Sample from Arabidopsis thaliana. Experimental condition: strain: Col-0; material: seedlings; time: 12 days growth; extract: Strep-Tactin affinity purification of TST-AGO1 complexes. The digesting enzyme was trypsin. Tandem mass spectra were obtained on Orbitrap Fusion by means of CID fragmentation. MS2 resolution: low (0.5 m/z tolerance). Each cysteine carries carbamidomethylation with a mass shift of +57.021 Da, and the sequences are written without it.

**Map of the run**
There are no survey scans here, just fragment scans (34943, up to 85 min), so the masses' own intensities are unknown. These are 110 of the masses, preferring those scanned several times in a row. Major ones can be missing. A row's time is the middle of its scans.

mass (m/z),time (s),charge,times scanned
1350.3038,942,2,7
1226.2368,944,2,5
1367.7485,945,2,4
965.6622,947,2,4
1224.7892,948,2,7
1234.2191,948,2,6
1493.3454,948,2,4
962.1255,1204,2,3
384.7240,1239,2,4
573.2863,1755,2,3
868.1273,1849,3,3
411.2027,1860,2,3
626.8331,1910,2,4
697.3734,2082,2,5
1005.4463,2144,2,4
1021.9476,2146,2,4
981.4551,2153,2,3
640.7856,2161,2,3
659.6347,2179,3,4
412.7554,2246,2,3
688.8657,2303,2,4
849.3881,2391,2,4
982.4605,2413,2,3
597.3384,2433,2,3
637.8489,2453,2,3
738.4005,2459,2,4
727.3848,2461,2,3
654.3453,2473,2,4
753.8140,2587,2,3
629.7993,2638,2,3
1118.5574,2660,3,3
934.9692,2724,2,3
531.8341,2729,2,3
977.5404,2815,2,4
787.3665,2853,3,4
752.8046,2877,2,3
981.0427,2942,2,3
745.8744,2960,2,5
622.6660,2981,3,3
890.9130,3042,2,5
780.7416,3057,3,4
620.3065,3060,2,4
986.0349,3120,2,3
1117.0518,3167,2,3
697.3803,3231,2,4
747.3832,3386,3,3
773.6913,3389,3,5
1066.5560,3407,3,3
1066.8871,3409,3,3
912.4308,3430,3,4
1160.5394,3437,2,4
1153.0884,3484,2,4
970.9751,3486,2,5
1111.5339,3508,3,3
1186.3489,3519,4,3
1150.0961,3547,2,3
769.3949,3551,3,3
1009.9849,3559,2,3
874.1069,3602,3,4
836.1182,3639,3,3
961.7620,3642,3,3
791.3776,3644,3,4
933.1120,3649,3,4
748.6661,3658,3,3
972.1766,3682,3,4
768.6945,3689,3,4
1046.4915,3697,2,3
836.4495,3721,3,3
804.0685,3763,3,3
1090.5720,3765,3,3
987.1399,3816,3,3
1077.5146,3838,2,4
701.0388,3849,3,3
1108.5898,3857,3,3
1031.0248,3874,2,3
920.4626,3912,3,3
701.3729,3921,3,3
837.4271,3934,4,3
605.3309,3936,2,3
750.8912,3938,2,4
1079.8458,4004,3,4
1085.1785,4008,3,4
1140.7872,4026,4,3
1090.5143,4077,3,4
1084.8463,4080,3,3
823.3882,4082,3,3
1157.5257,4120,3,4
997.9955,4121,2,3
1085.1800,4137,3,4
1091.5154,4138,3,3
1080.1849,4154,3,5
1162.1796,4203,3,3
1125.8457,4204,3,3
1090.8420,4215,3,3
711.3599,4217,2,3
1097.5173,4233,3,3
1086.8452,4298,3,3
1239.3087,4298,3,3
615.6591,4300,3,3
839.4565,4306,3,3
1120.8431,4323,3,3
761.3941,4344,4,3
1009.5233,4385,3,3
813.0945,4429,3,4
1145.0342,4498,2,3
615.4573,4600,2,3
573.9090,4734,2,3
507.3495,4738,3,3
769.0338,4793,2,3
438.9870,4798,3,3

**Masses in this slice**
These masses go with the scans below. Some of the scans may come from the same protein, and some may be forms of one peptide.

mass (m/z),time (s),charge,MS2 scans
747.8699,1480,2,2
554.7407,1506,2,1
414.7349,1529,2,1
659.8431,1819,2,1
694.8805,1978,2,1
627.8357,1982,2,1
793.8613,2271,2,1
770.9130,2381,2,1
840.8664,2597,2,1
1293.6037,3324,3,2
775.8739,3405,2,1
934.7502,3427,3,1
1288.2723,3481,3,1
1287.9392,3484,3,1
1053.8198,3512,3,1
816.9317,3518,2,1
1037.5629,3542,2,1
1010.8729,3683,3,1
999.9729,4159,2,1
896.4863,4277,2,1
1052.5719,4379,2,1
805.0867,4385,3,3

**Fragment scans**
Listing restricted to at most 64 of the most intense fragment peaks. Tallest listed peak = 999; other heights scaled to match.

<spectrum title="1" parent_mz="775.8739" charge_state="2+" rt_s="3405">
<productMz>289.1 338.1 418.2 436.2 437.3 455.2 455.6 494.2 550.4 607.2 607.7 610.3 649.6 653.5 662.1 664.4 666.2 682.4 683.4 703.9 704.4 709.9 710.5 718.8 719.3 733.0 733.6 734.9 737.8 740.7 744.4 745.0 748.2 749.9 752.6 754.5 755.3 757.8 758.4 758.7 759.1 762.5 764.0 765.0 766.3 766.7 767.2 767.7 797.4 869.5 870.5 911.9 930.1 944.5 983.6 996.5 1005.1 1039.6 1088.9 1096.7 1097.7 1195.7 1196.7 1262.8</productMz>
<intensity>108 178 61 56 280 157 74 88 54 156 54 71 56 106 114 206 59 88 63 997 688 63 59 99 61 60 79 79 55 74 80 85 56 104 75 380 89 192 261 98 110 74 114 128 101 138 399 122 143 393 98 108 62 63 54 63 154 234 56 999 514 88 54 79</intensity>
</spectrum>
Candidate: SGPGGVGGLDFGNFGGR [very high]
Source protein: At3g15680 (At3g15680, Q9LW11)
Explained peaks:
- 289.1: y3
- 338.1: b5-H2O
- 418.2: y4-H2O
- 436.2: y4
- 437.3: b6-H2O
- 455.2: b6
- 494.2: b7-H2O
- 550.4: y5
- 607.2: y6
- 664.4: b9-H2O
- 682.4: b9
- 703.9: y15 2+
- 754.5: y7
- 755.3: y7 13C
- 767.2: prec-H2O 2+
- 797.4: b10
- 869.5: y8
- 870.5: y8 13C
- 944.5: b11
- 983.6: b12-H2O
- 1039.6: y10
- 1096.7: y11
- 1097.7: y11 13C
- 1195.7: y12
- 1196.7: y12 13C
- 1262.8: b14

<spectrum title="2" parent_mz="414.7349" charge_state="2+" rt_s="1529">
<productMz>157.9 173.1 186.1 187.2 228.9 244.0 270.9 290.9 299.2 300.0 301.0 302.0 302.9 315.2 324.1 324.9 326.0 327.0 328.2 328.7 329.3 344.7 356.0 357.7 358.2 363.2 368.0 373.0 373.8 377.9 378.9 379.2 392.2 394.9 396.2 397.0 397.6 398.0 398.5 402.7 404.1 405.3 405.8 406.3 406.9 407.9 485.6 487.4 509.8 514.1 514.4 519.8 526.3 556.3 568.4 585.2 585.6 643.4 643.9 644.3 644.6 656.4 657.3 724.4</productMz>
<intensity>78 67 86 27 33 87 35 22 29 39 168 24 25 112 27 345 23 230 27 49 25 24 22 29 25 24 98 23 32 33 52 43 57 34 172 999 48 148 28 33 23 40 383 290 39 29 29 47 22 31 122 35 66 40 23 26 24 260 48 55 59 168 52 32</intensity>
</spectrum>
Candidate: NASALGAPK [moderate]
Source protein: Peroxisomal ATPase PEX6 (PEX6, Q8RY16), if the peptide is right
Explained peaks:
- 186.1: b2
- 244.0: y2
- 315.2: y3
- 405.8: prec-H2O 2+
- 514.4: b6
- 643.4: y7

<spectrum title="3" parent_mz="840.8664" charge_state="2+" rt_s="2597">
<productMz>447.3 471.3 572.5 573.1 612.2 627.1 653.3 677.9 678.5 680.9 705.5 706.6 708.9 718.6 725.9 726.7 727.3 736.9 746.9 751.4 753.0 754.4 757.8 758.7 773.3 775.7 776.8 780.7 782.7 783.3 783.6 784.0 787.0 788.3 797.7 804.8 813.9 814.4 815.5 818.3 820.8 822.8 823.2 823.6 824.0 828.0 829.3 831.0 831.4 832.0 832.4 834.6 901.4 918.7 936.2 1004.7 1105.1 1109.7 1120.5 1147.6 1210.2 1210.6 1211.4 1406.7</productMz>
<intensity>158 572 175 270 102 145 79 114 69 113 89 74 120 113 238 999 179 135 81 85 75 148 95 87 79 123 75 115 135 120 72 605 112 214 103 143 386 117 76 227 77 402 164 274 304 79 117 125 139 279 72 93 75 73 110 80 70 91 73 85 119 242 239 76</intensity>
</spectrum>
Candidate: [+42.0106]-MEGSGGDSGSMATPVQK [high]
Source protein: Glucose-1-phosphate adenylyltransferase (AT9943_LOCUS7322, A0A7G2EAR0)
Explained peaks:
- 447.3: b4
- 471.3: y4
- 572.5: y5
- 754.4: y16 2+
- 832.0: prec-H2O 2+
- 918.7: y9
- 1120.5: y11
- 1210.6: b13
- 1406.7: b15

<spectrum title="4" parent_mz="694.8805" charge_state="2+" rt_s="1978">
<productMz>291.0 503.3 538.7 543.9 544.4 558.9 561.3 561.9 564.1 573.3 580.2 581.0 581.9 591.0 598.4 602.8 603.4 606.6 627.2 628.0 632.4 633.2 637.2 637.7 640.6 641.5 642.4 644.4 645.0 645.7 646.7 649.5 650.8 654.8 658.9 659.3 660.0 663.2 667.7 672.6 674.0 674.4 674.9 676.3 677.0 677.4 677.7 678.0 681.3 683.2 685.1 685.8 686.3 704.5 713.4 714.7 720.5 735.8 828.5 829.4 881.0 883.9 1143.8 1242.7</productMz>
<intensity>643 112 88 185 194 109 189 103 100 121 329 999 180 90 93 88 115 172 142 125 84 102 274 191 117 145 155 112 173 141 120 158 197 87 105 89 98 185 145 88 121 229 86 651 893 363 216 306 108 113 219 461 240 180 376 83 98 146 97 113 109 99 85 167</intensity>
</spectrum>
Candidate: VSDKMDPKELVK [very high]
Source protein: Phospho-2-dehydro-3-deoxyheptonate aldolase (At1g22410, Q9SK84)
Explained peaks:
- 544.4: b5-NH3 or y9 2+
- 561.3: b5
- 598.4: y5-H2O
- 659.3: b6-NH3
- 676.3: b6
- 685.8: prec-H2O 2+
- 713.4: y6
- 828.5: y7
- 1242.7: b11

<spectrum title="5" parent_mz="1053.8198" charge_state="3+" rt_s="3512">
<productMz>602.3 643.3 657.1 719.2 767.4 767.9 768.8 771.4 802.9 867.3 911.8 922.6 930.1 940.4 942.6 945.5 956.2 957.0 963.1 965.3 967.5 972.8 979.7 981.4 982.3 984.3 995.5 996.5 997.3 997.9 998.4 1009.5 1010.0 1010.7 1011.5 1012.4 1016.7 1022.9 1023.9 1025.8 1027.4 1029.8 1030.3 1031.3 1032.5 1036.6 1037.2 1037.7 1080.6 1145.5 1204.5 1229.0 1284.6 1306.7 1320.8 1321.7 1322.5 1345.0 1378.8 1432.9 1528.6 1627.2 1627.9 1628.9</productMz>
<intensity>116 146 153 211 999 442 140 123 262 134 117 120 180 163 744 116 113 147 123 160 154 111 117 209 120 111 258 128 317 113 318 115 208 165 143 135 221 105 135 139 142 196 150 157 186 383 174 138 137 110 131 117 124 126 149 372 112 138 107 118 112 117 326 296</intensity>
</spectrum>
Candidate: AIYDQYGEEGLTSQAPPPGAGGGFSDGGASFR [low]
Source protein: J domain-containing protein (At3g08910, A0A384KN73), if the peptide is right
Explained peaks:
- 719.2: y16 2+
- 767.4: y17 2+
- 802.9: y18 2+
- 867.3: y19 2+
- 940.4: b8
- 1080.6: b22 2+

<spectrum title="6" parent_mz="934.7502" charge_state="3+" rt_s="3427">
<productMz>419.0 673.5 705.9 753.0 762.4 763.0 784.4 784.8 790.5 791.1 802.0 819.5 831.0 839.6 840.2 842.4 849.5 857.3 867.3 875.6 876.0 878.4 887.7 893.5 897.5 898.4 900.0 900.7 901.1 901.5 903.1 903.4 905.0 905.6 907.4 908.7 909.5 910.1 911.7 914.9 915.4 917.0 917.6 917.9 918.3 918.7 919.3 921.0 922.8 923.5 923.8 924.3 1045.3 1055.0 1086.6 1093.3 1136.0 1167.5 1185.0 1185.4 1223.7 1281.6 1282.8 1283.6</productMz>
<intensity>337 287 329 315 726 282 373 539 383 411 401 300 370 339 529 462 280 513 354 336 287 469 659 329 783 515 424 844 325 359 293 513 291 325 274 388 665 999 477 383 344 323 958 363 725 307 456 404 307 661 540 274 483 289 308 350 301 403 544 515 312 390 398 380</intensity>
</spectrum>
Candidate: CGTFKDETGAGGGGGGIGGPAMFDADIMR [low]
Source protein: At3g15680 (At3g15680, Q9LW11), if the peptide is right
Explained peaks:
- 790.5: b18 2+
- 840.2: y18 2+
- 849.5: y7-H2O
- 867.3: y7 or b20 2+
- 903.1: b21 2+
- 1223.7: y11

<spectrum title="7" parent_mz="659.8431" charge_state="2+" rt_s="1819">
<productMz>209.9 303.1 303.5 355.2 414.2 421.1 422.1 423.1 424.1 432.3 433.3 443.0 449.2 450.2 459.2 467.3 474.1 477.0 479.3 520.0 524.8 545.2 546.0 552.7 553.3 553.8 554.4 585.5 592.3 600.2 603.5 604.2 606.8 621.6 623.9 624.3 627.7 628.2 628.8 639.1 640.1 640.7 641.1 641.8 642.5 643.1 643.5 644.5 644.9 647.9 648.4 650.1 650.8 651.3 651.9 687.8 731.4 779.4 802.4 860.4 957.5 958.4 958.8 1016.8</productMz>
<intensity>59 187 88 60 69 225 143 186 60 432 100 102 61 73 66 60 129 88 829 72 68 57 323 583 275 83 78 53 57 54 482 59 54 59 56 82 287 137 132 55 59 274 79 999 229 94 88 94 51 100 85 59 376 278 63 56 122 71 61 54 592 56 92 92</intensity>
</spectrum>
Candidate: ITFPEKGNEQR [very high]
Source protein: J domain-containing protein (At3g08910, A0A384KN73)
Explained peaks:
- 303.1: y2
- 414.2: y3-H2O
- 432.3: y3
- 433.3: y3 13C
- 459.2: b4
- 479.3: y8 2+
- 546.0: y4
- 552.7: y9 2+
- 603.5: y5 or y10 2+
- 650.8: prec-H2O 2+
- 731.4: y6
- 860.4: y7
- 957.5: y8
- 958.4: y8 13C

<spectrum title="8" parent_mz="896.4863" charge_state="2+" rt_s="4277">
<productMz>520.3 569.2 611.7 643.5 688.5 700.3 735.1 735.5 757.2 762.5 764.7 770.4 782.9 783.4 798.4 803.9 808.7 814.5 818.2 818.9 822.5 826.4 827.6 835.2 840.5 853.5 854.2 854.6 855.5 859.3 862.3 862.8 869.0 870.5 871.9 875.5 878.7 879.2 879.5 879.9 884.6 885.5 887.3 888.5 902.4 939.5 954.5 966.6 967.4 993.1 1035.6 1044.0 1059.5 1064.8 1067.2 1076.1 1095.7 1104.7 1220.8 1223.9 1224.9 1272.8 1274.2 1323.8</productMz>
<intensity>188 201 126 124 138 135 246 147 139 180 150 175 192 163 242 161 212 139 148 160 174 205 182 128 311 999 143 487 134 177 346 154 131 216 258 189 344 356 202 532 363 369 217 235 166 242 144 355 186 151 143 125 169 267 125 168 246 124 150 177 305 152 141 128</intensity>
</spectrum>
Candidate: LGVAEVQELPFFDTVK [high]
Source protein: Glycine dehydrogenase (decarboxylating) 1, mitochondrial (GLDP1, Q94B78)
Explained peaks:
- 569.2: b6
- 826.4: b8
- 853.5: y7
- 939.5: b9
- 966.6: y8
- 967.4: y8 13C
- 1095.7: y9

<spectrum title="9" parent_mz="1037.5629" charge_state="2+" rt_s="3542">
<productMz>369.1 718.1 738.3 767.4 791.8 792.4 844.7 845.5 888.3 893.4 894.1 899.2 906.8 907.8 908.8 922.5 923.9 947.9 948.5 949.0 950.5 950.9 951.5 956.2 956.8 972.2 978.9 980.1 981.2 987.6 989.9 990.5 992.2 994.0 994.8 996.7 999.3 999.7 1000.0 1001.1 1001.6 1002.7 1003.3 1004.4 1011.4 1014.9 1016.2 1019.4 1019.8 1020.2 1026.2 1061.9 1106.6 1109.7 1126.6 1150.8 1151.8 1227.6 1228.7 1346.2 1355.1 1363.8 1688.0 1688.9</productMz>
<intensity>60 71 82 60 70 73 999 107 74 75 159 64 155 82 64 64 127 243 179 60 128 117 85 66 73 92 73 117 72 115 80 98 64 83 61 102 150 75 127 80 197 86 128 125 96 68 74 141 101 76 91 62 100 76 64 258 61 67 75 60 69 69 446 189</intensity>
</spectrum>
Candidate: SVTVPINNVISPSYEEVVK [high]
Source protein: J domain-containing protein (At3g08910, A0A384KN73)
Explained peaks:
- 369.1: b4-H2O
- 844.7: y15 2+
- 894.1: y16 2+
- 906.8: b9-H2O
- 907.8: b9-H2O 13C
- 950.5: y8
- 994.0: y18 2+
- 1019.8: b10-H2O or y9-H2O
- 1106.6: b11-H2O
- 1150.8: y10
- 1151.8: y10 13C
- 1363.8: y12
- 1688.0: y15
- 1688.9: y15 13C

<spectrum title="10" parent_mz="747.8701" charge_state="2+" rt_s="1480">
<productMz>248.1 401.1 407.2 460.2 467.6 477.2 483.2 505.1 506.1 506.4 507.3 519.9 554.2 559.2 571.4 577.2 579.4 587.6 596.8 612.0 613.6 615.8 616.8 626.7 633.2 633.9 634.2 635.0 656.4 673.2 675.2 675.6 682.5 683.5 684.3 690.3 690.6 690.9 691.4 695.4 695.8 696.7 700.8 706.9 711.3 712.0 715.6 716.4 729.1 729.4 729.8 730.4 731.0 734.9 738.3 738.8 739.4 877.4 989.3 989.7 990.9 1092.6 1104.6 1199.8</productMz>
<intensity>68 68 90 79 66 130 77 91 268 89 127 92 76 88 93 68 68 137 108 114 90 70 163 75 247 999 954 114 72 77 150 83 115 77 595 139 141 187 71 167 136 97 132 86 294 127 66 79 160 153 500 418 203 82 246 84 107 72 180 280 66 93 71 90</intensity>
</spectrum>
Candidate: KFDDPQTQKEMK [high]
Source protein: Heat shock 70 kDa protein 10, mitochondrial (HSP70-10, Q9LDZ0)
Explained peaks:
- 248.1: a2
- 407.2: y3
- 506.1: b4
- 684.3: y11 2+
- 738.8: prec-H2O 2+
- 989.3: y8
- 1104.6: y9

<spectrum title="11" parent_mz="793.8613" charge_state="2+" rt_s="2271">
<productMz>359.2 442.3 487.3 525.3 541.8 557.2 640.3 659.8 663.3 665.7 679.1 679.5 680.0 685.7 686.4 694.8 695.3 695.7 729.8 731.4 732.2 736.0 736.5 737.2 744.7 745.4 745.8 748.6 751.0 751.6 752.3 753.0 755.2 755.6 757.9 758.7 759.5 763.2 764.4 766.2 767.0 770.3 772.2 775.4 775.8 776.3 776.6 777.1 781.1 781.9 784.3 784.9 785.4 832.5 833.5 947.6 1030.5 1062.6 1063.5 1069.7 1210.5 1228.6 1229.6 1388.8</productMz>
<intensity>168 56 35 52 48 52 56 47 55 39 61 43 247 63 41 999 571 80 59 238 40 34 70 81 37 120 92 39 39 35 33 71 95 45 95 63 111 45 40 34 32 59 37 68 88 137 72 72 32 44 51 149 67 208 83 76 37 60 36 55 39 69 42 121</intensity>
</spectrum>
Candidate: PTPNDDDTPFQPSR [very high]
Source protein: Uncharacterized protein At4g15545 (At4g15545, Q93W28)
Explained peaks:
- 359.2: y3
- 487.3: y4
- 525.3: b5
- 640.3: b6
- 694.8: y12 2+
- 731.4: y6
- 732.2: y6 13C
- 745.4: y13 2+
- 755.2: b7
- 784.9: prec-H2O 2+
- 832.5: y7
- 833.5: y7 13C
- 947.6: y8
- 1062.6: y9
- 1063.5: y9 13C
- 1210.5: b11-H2O
- 1228.6: b11
- 1229.6: b11 13C
- 1388.8: y12

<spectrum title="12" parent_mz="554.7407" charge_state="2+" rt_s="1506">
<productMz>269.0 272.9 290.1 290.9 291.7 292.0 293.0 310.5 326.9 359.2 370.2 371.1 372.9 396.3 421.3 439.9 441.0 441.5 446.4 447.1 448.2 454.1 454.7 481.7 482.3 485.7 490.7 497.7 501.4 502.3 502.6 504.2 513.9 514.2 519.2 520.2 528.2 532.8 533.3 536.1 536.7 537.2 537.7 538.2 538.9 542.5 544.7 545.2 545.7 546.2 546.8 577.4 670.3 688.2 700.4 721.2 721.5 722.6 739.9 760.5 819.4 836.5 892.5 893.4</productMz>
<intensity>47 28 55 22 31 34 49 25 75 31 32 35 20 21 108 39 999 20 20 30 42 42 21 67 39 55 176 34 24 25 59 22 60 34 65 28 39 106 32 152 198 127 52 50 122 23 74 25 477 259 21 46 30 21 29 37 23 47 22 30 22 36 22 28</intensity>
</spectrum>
Candidate: GASGDSGGVMDR [very high]
Source protein: Peroxisomal ATPase PEX6 (PEX6, Q8RY16)
Explained peaks:
- 290.1: y2
- 370.2: b5-H2O
- 421.3: y3
- 490.7: y10 2+
- 502.3: y4-H2O
- 514.2: b7-H2O
- 545.7: prec-H2O 2+
- 577.4: y5
- 670.3: b9-H2O
- 688.2: b9
- 721.5: y7
- 836.5: y8
- 893.4: y9

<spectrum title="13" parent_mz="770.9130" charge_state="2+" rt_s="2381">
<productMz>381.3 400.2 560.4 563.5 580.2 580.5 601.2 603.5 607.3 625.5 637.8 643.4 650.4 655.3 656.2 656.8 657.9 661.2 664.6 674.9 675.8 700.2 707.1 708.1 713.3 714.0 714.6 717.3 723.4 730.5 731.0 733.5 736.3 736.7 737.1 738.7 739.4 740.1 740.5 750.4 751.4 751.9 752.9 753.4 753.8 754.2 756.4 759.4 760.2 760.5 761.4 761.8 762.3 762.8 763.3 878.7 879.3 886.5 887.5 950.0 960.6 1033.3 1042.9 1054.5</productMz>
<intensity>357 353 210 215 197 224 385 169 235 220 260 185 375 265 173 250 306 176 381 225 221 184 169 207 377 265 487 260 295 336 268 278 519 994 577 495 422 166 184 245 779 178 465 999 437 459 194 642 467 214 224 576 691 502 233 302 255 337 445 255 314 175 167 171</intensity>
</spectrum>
Candidate: LESTSHLPIYPQR [high]
Source protein: Zinc finger CCCH domain-containing protein 37 (HUA1, Q941Q3)
Explained peaks:
- 400.2: y3
- 563.5: y4
- 655.3: b6
- 714.6: y12 2+
- 750.4: b7-H2O
- 756.4: y6-NH3
- 762.3: prec-H2O 2+
- 886.5: y7

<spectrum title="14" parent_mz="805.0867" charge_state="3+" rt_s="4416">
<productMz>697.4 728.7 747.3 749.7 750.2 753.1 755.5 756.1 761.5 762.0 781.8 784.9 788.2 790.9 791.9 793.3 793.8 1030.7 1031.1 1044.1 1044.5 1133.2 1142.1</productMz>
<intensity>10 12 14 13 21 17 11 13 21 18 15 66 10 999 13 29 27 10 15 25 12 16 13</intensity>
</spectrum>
Candidate: unknown

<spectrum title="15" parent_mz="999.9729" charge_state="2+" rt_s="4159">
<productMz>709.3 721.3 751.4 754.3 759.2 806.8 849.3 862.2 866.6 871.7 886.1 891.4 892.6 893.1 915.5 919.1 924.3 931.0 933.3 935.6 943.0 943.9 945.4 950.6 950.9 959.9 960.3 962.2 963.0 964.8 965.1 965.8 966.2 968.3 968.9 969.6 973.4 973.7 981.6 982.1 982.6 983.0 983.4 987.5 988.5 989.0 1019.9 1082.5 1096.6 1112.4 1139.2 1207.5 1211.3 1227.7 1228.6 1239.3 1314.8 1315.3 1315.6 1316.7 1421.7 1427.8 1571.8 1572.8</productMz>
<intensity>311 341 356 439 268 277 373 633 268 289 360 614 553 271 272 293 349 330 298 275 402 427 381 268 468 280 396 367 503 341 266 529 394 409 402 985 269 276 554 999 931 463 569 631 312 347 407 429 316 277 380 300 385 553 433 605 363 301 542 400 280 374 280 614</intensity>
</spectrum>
Candidate: EGAGLGSLSDMDDLATTFAK [very high]
Source protein: Protein PAT1 homolog 1 (PAT1H1, F4J077) (or a close relative)
Explained peaks:
- 751.4: y7
- 754.3: b9-H2O
- 866.6: y8
- 871.7: y17 2+
- 935.6: y19 2+
- 981.6: y9
- 1112.4: y10
- 1227.7: y11
- 1228.6: y11 13C
- 1427.8: y13
- 1571.8: y15

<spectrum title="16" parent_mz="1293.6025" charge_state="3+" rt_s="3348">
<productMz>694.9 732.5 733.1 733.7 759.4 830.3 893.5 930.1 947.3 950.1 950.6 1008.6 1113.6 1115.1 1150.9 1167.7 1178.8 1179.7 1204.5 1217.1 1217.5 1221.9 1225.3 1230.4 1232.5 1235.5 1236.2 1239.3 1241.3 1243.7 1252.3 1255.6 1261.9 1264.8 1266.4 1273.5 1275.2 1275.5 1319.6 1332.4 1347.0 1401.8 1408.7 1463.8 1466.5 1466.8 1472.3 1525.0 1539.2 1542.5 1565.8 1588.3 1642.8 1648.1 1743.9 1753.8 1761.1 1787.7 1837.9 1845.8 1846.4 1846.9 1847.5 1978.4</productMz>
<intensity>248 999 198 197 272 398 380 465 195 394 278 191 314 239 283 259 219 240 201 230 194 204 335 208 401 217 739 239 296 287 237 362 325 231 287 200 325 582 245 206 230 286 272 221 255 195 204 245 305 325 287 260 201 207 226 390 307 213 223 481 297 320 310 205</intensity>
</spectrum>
Candidate: TLMM[+15.9949]SLQDDDQNAGTTQ[+0.9840]IIAKPTPNDDDTPFQPSR [very low] or TLM[+15.9949]MSLQDDDQNAGTTQ[+0.9840]IIAKPTPNDDDTPFQPSR [very low] or TLMM[+15.9949]SLQDDDQ[+0.9840]NAGTTQIIAKPTPNDDDTPFQPSR [very low] or TLMM[+15.9949]SLQDDDQNAGTTQIIAKPTPNDDDTPFQ[+0.9840]PSR [very low]
The peaks do not settle the modification site.
Source protein: Uncharacterized protein At4g15545 (At4g15545, Q93W28), if the peptide is right
Explained peaks, taking the likeliest candidate:
- 694.9: y12 2+
- 893.5: y16 2+
- 947.3: y8
- 950.1: y17 2+
- 1178.8: y32 3+
- 1236.2: y23 2+
- 1273.5: y11-H2O
- 1408.7: b12
- 1466.8: b27 2+
- 1472.3: y27 2+
- 1565.8: b29-H2O 2+
- 1761.1: b32 2+

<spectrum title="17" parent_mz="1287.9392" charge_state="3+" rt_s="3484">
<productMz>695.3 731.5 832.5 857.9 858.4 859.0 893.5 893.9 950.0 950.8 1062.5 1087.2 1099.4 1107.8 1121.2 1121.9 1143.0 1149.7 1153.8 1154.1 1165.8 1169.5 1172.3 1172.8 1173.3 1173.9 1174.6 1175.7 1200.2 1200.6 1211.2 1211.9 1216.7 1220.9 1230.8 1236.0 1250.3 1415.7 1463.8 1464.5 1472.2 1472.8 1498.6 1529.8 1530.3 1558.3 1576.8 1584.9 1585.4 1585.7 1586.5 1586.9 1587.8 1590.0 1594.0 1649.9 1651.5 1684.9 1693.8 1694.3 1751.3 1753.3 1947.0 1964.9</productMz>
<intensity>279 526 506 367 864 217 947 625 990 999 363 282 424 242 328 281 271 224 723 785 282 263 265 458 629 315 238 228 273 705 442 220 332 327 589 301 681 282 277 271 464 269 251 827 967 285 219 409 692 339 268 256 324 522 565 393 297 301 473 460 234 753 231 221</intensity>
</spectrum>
Compared with scan 11, this peptide measures about 2275.09 Da heavier. Recurring here: scan 11's y6, y7 and y9.
Candidate: TLMMSLQDDDQNAGTTQIIAKPTPNDDDTPFQPSR [high]
Source protein: Uncharacterized protein At4g15545 (At4g15545, Q93W28)
Explained peaks:
- 731.5: y6
- 832.5: y7
- 893.5: y16 2+
- 950.0: y17 2+
- 1062.5: y9
- 1121.2: y20 2+
- 1200.2: y22 2+
- 1216.7: y33 3+
- 1236.0: y23 2+
- 1463.8: b13
- 1649.9: y30 2+

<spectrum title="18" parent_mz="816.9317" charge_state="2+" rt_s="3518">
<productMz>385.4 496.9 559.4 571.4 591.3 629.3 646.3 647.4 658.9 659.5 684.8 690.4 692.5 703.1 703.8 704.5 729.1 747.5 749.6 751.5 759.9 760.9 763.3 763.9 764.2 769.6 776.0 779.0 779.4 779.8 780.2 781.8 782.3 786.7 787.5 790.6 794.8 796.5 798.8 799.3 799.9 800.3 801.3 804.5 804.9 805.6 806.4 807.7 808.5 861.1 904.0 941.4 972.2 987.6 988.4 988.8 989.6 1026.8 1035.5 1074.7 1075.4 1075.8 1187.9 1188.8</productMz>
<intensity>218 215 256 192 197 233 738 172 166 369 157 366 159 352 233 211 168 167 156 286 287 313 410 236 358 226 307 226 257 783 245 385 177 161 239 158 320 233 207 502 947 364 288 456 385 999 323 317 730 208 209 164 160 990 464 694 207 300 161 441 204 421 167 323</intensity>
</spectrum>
Candidate: AMDQLSPSLSITELK [high]
Source protein: Peroxisomal ATPase PEX6 (PEX6, Q8RY16)
Explained peaks:
- 559.4: b5
- 629.3: b6-NH3
- 646.3: b6
- 647.4: b6 13C
- 690.4: y6
- 987.6: y9
- 988.4: y9 13C
- 1074.7: y10
- 1187.9: y11

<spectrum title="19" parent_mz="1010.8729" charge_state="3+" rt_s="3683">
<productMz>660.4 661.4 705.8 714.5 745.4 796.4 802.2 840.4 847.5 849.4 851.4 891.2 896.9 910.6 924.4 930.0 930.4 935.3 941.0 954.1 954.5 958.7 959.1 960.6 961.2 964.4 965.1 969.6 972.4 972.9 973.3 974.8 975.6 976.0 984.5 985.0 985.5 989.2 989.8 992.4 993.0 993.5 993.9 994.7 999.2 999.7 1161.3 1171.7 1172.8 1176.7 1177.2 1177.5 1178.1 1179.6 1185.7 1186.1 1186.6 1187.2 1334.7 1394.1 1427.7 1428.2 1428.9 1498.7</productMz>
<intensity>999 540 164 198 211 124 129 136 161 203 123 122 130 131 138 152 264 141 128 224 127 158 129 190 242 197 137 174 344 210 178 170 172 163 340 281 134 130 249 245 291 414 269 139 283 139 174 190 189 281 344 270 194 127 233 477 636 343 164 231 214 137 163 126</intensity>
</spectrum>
Candidate: none found

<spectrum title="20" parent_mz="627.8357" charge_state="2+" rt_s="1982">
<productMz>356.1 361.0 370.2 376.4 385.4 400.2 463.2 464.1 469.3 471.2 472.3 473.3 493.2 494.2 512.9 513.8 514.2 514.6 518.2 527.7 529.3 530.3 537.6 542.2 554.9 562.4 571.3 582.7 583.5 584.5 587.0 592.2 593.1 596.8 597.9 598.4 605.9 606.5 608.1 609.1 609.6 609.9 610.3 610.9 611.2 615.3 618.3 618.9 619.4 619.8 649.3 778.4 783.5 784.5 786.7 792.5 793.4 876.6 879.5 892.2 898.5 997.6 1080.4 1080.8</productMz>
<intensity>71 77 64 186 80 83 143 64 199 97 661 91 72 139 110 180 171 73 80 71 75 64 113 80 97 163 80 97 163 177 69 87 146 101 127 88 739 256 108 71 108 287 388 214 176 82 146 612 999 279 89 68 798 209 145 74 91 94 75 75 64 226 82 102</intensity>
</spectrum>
Candidate: TRVDGKEFFR [very high]
Source protein: Uncharacterized protein At4g15545 (At4g15545, Q93W28)
Explained peaks:
- 469.3: y3
- 472.3: b4
- 473.3: b4 13C
- 529.3: b5
- 598.4: y4
- 618.9: prec-H2O 2+
- 783.5: y6
- 784.5: y6 13C
- 898.5: y7
- 997.6: y8
- 1080.4: b9

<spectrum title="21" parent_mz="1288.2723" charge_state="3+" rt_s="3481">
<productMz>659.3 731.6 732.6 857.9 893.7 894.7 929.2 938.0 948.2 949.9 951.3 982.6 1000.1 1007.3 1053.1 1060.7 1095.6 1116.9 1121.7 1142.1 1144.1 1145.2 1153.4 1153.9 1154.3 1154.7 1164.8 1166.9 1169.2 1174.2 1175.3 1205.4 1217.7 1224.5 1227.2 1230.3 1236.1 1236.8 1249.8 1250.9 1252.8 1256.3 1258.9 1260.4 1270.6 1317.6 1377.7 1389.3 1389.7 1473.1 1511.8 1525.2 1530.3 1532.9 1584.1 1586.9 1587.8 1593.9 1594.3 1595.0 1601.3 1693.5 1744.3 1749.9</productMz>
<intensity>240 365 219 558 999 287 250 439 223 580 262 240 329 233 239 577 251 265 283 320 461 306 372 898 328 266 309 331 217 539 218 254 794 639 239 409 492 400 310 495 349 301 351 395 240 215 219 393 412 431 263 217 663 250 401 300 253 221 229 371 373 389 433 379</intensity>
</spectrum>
Candidate: TLMMSLQDDDQNAGTTQ[+0.9840]IIAKPTPNDDDTPFQPSR [very low] or TLMMSLQDDDQNAGTTQIIAKPTPNDDDTPFQPSR with an M+1 precursor [very low] or TLMMSLQDDDQNAGTTQIIAKPTPN[+0.9840]DDDTPFQPSR [very low] or TLMMSLQDDDQNAGTTQIIAKPTPNDDDTPFQ[+0.9840]PSR [very low]
Source protein: Uncharacterized protein At4g15545 (At4g15545, Q93W28), if the peptide is right
Explained peaks, taking the likeliest candidate:
- 659.3: b6-H2O
- 731.6: y6
- 732.6: y6 13C
- 949.9: y17 2+
- 1121.7: y20 2+
- 1227.2: y23-H2O 2+
- 1236.1: y23 2+
- 1586.9: y14
- 1587.8: y14 13C
- 1593.9: y29 2+

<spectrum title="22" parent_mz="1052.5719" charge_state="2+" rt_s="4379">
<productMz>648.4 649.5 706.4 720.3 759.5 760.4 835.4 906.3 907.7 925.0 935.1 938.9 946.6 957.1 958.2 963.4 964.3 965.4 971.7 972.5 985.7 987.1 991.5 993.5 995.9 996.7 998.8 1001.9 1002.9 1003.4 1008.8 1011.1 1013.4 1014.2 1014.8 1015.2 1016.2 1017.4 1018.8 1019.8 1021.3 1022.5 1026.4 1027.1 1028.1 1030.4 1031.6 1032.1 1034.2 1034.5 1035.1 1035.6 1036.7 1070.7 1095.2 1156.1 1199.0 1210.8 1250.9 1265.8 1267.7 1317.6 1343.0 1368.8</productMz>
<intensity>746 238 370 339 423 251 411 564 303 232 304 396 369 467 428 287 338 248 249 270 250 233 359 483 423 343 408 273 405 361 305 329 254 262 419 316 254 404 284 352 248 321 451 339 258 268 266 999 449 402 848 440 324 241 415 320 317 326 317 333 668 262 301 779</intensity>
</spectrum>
Candidate: IPLVEALTGYTAQVSTLDGR [high]
Source protein: J domain-containing protein (At3g08910, A0A384KN73)
Explained peaks:
- 648.4: y6
- 649.5: y6 13C
- 946.6: y9
- 1210.8: y11
- 1267.7: y12
- 1368.8: y13

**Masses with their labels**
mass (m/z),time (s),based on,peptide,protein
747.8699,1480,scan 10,KFDDPQTQKEMK,HSP70-10
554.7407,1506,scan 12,GASGDSGGVMDR,PEX6
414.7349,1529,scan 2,NASALGAPK (uncertain),"PEX6, if the peptide is right"
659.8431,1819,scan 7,ITFPEKGNEQR,J domain-containing protein (A0A384KN73)
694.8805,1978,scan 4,VSDKMDPKELVK,Phospho-2-dehydro-3-deoxyheptonate aldolase (Q9SK84)
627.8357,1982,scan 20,TRVDGKEFFR,At4g15545
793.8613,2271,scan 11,PTPNDDDTPFQPSR,At4g15545
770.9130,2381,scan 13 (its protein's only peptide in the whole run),LESTSHLPIYPQR,HUA1 (rests on one peptide)
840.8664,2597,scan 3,[+42.0106]-MEGSGGDSGSMATPVQK,Glucose-1-phosphate adenylyltransferase (A0A7G2EAR0)
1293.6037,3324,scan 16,TLMM[+15.9949]SLQDDDQNAGTTQ[+0.9840]IIAKPTPNDDDTPFQPSR (only a guess),"At4g15545, if the peptide is right"
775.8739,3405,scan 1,SGPGGVGGLDFGNFGGR,At3g15680 (Q9LW11)
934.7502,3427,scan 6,CGTFKDETGAGGGGGGIGGPAMFDADIMR (uncertain),"At3g15680 (Q9LW11), if the peptide is right"
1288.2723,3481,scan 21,TLMMSLQDDDQNAGTTQ[+0.9840]IIAKPTPNDDDTPFQPSR (only a guess),"At4g15545, if the peptide is right"
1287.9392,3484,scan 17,TLMMSLQDDDQNAGTTQIIAKPTPNDDDTPFQPSR,At4g15545
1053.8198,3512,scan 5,AIYDQYGEEGLTSQAPPPGAGGGFSDGGASFR (uncertain),"J domain-containing protein (A0A384KN73), if the peptide is right"
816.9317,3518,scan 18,AMDQLSPSLSITELK,PEX6
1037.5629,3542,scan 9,SVTVPINNVISPSYEEVVK,J domain-containing protein (A0A384KN73)
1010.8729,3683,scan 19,no label,-
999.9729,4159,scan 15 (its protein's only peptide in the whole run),EGAGLGSLSDMDDLATTFAK,PAT1H1 (or a close relative) (rests on one peptide)
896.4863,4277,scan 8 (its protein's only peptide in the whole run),LGVAEVQELPFFDTVK,GLDP1 (rests on one peptide)
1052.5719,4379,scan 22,IPLVEALTGYTAQVSTLDGR,J domain-containing protein (A0A384KN73)
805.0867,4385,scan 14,no label,-

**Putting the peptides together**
- Scans 7, 9 and 22: 3 peptides of J domain-containing protein (At3g08910, A0A384KN73). These scans cover residues 200-210 and 242-280 of its 323 residues. Scan 5 may belong here too.
- Scans 11, 17 and 20: 3 peptides of Uncharacterized protein At4g15545 (At4g15545, Q93W28). These scans cover residues 134-168 and 269-278 of its 337 residues. Scans 16 and 21 may belong here too.
- Scans 12 and 18: 2 peptides of Peroxisomal ATPase PEX6 (PEX6, Q8RY16). These scans cover residues 767-778 and 913-927 of its 941 residues. Scan 2 may belong here too.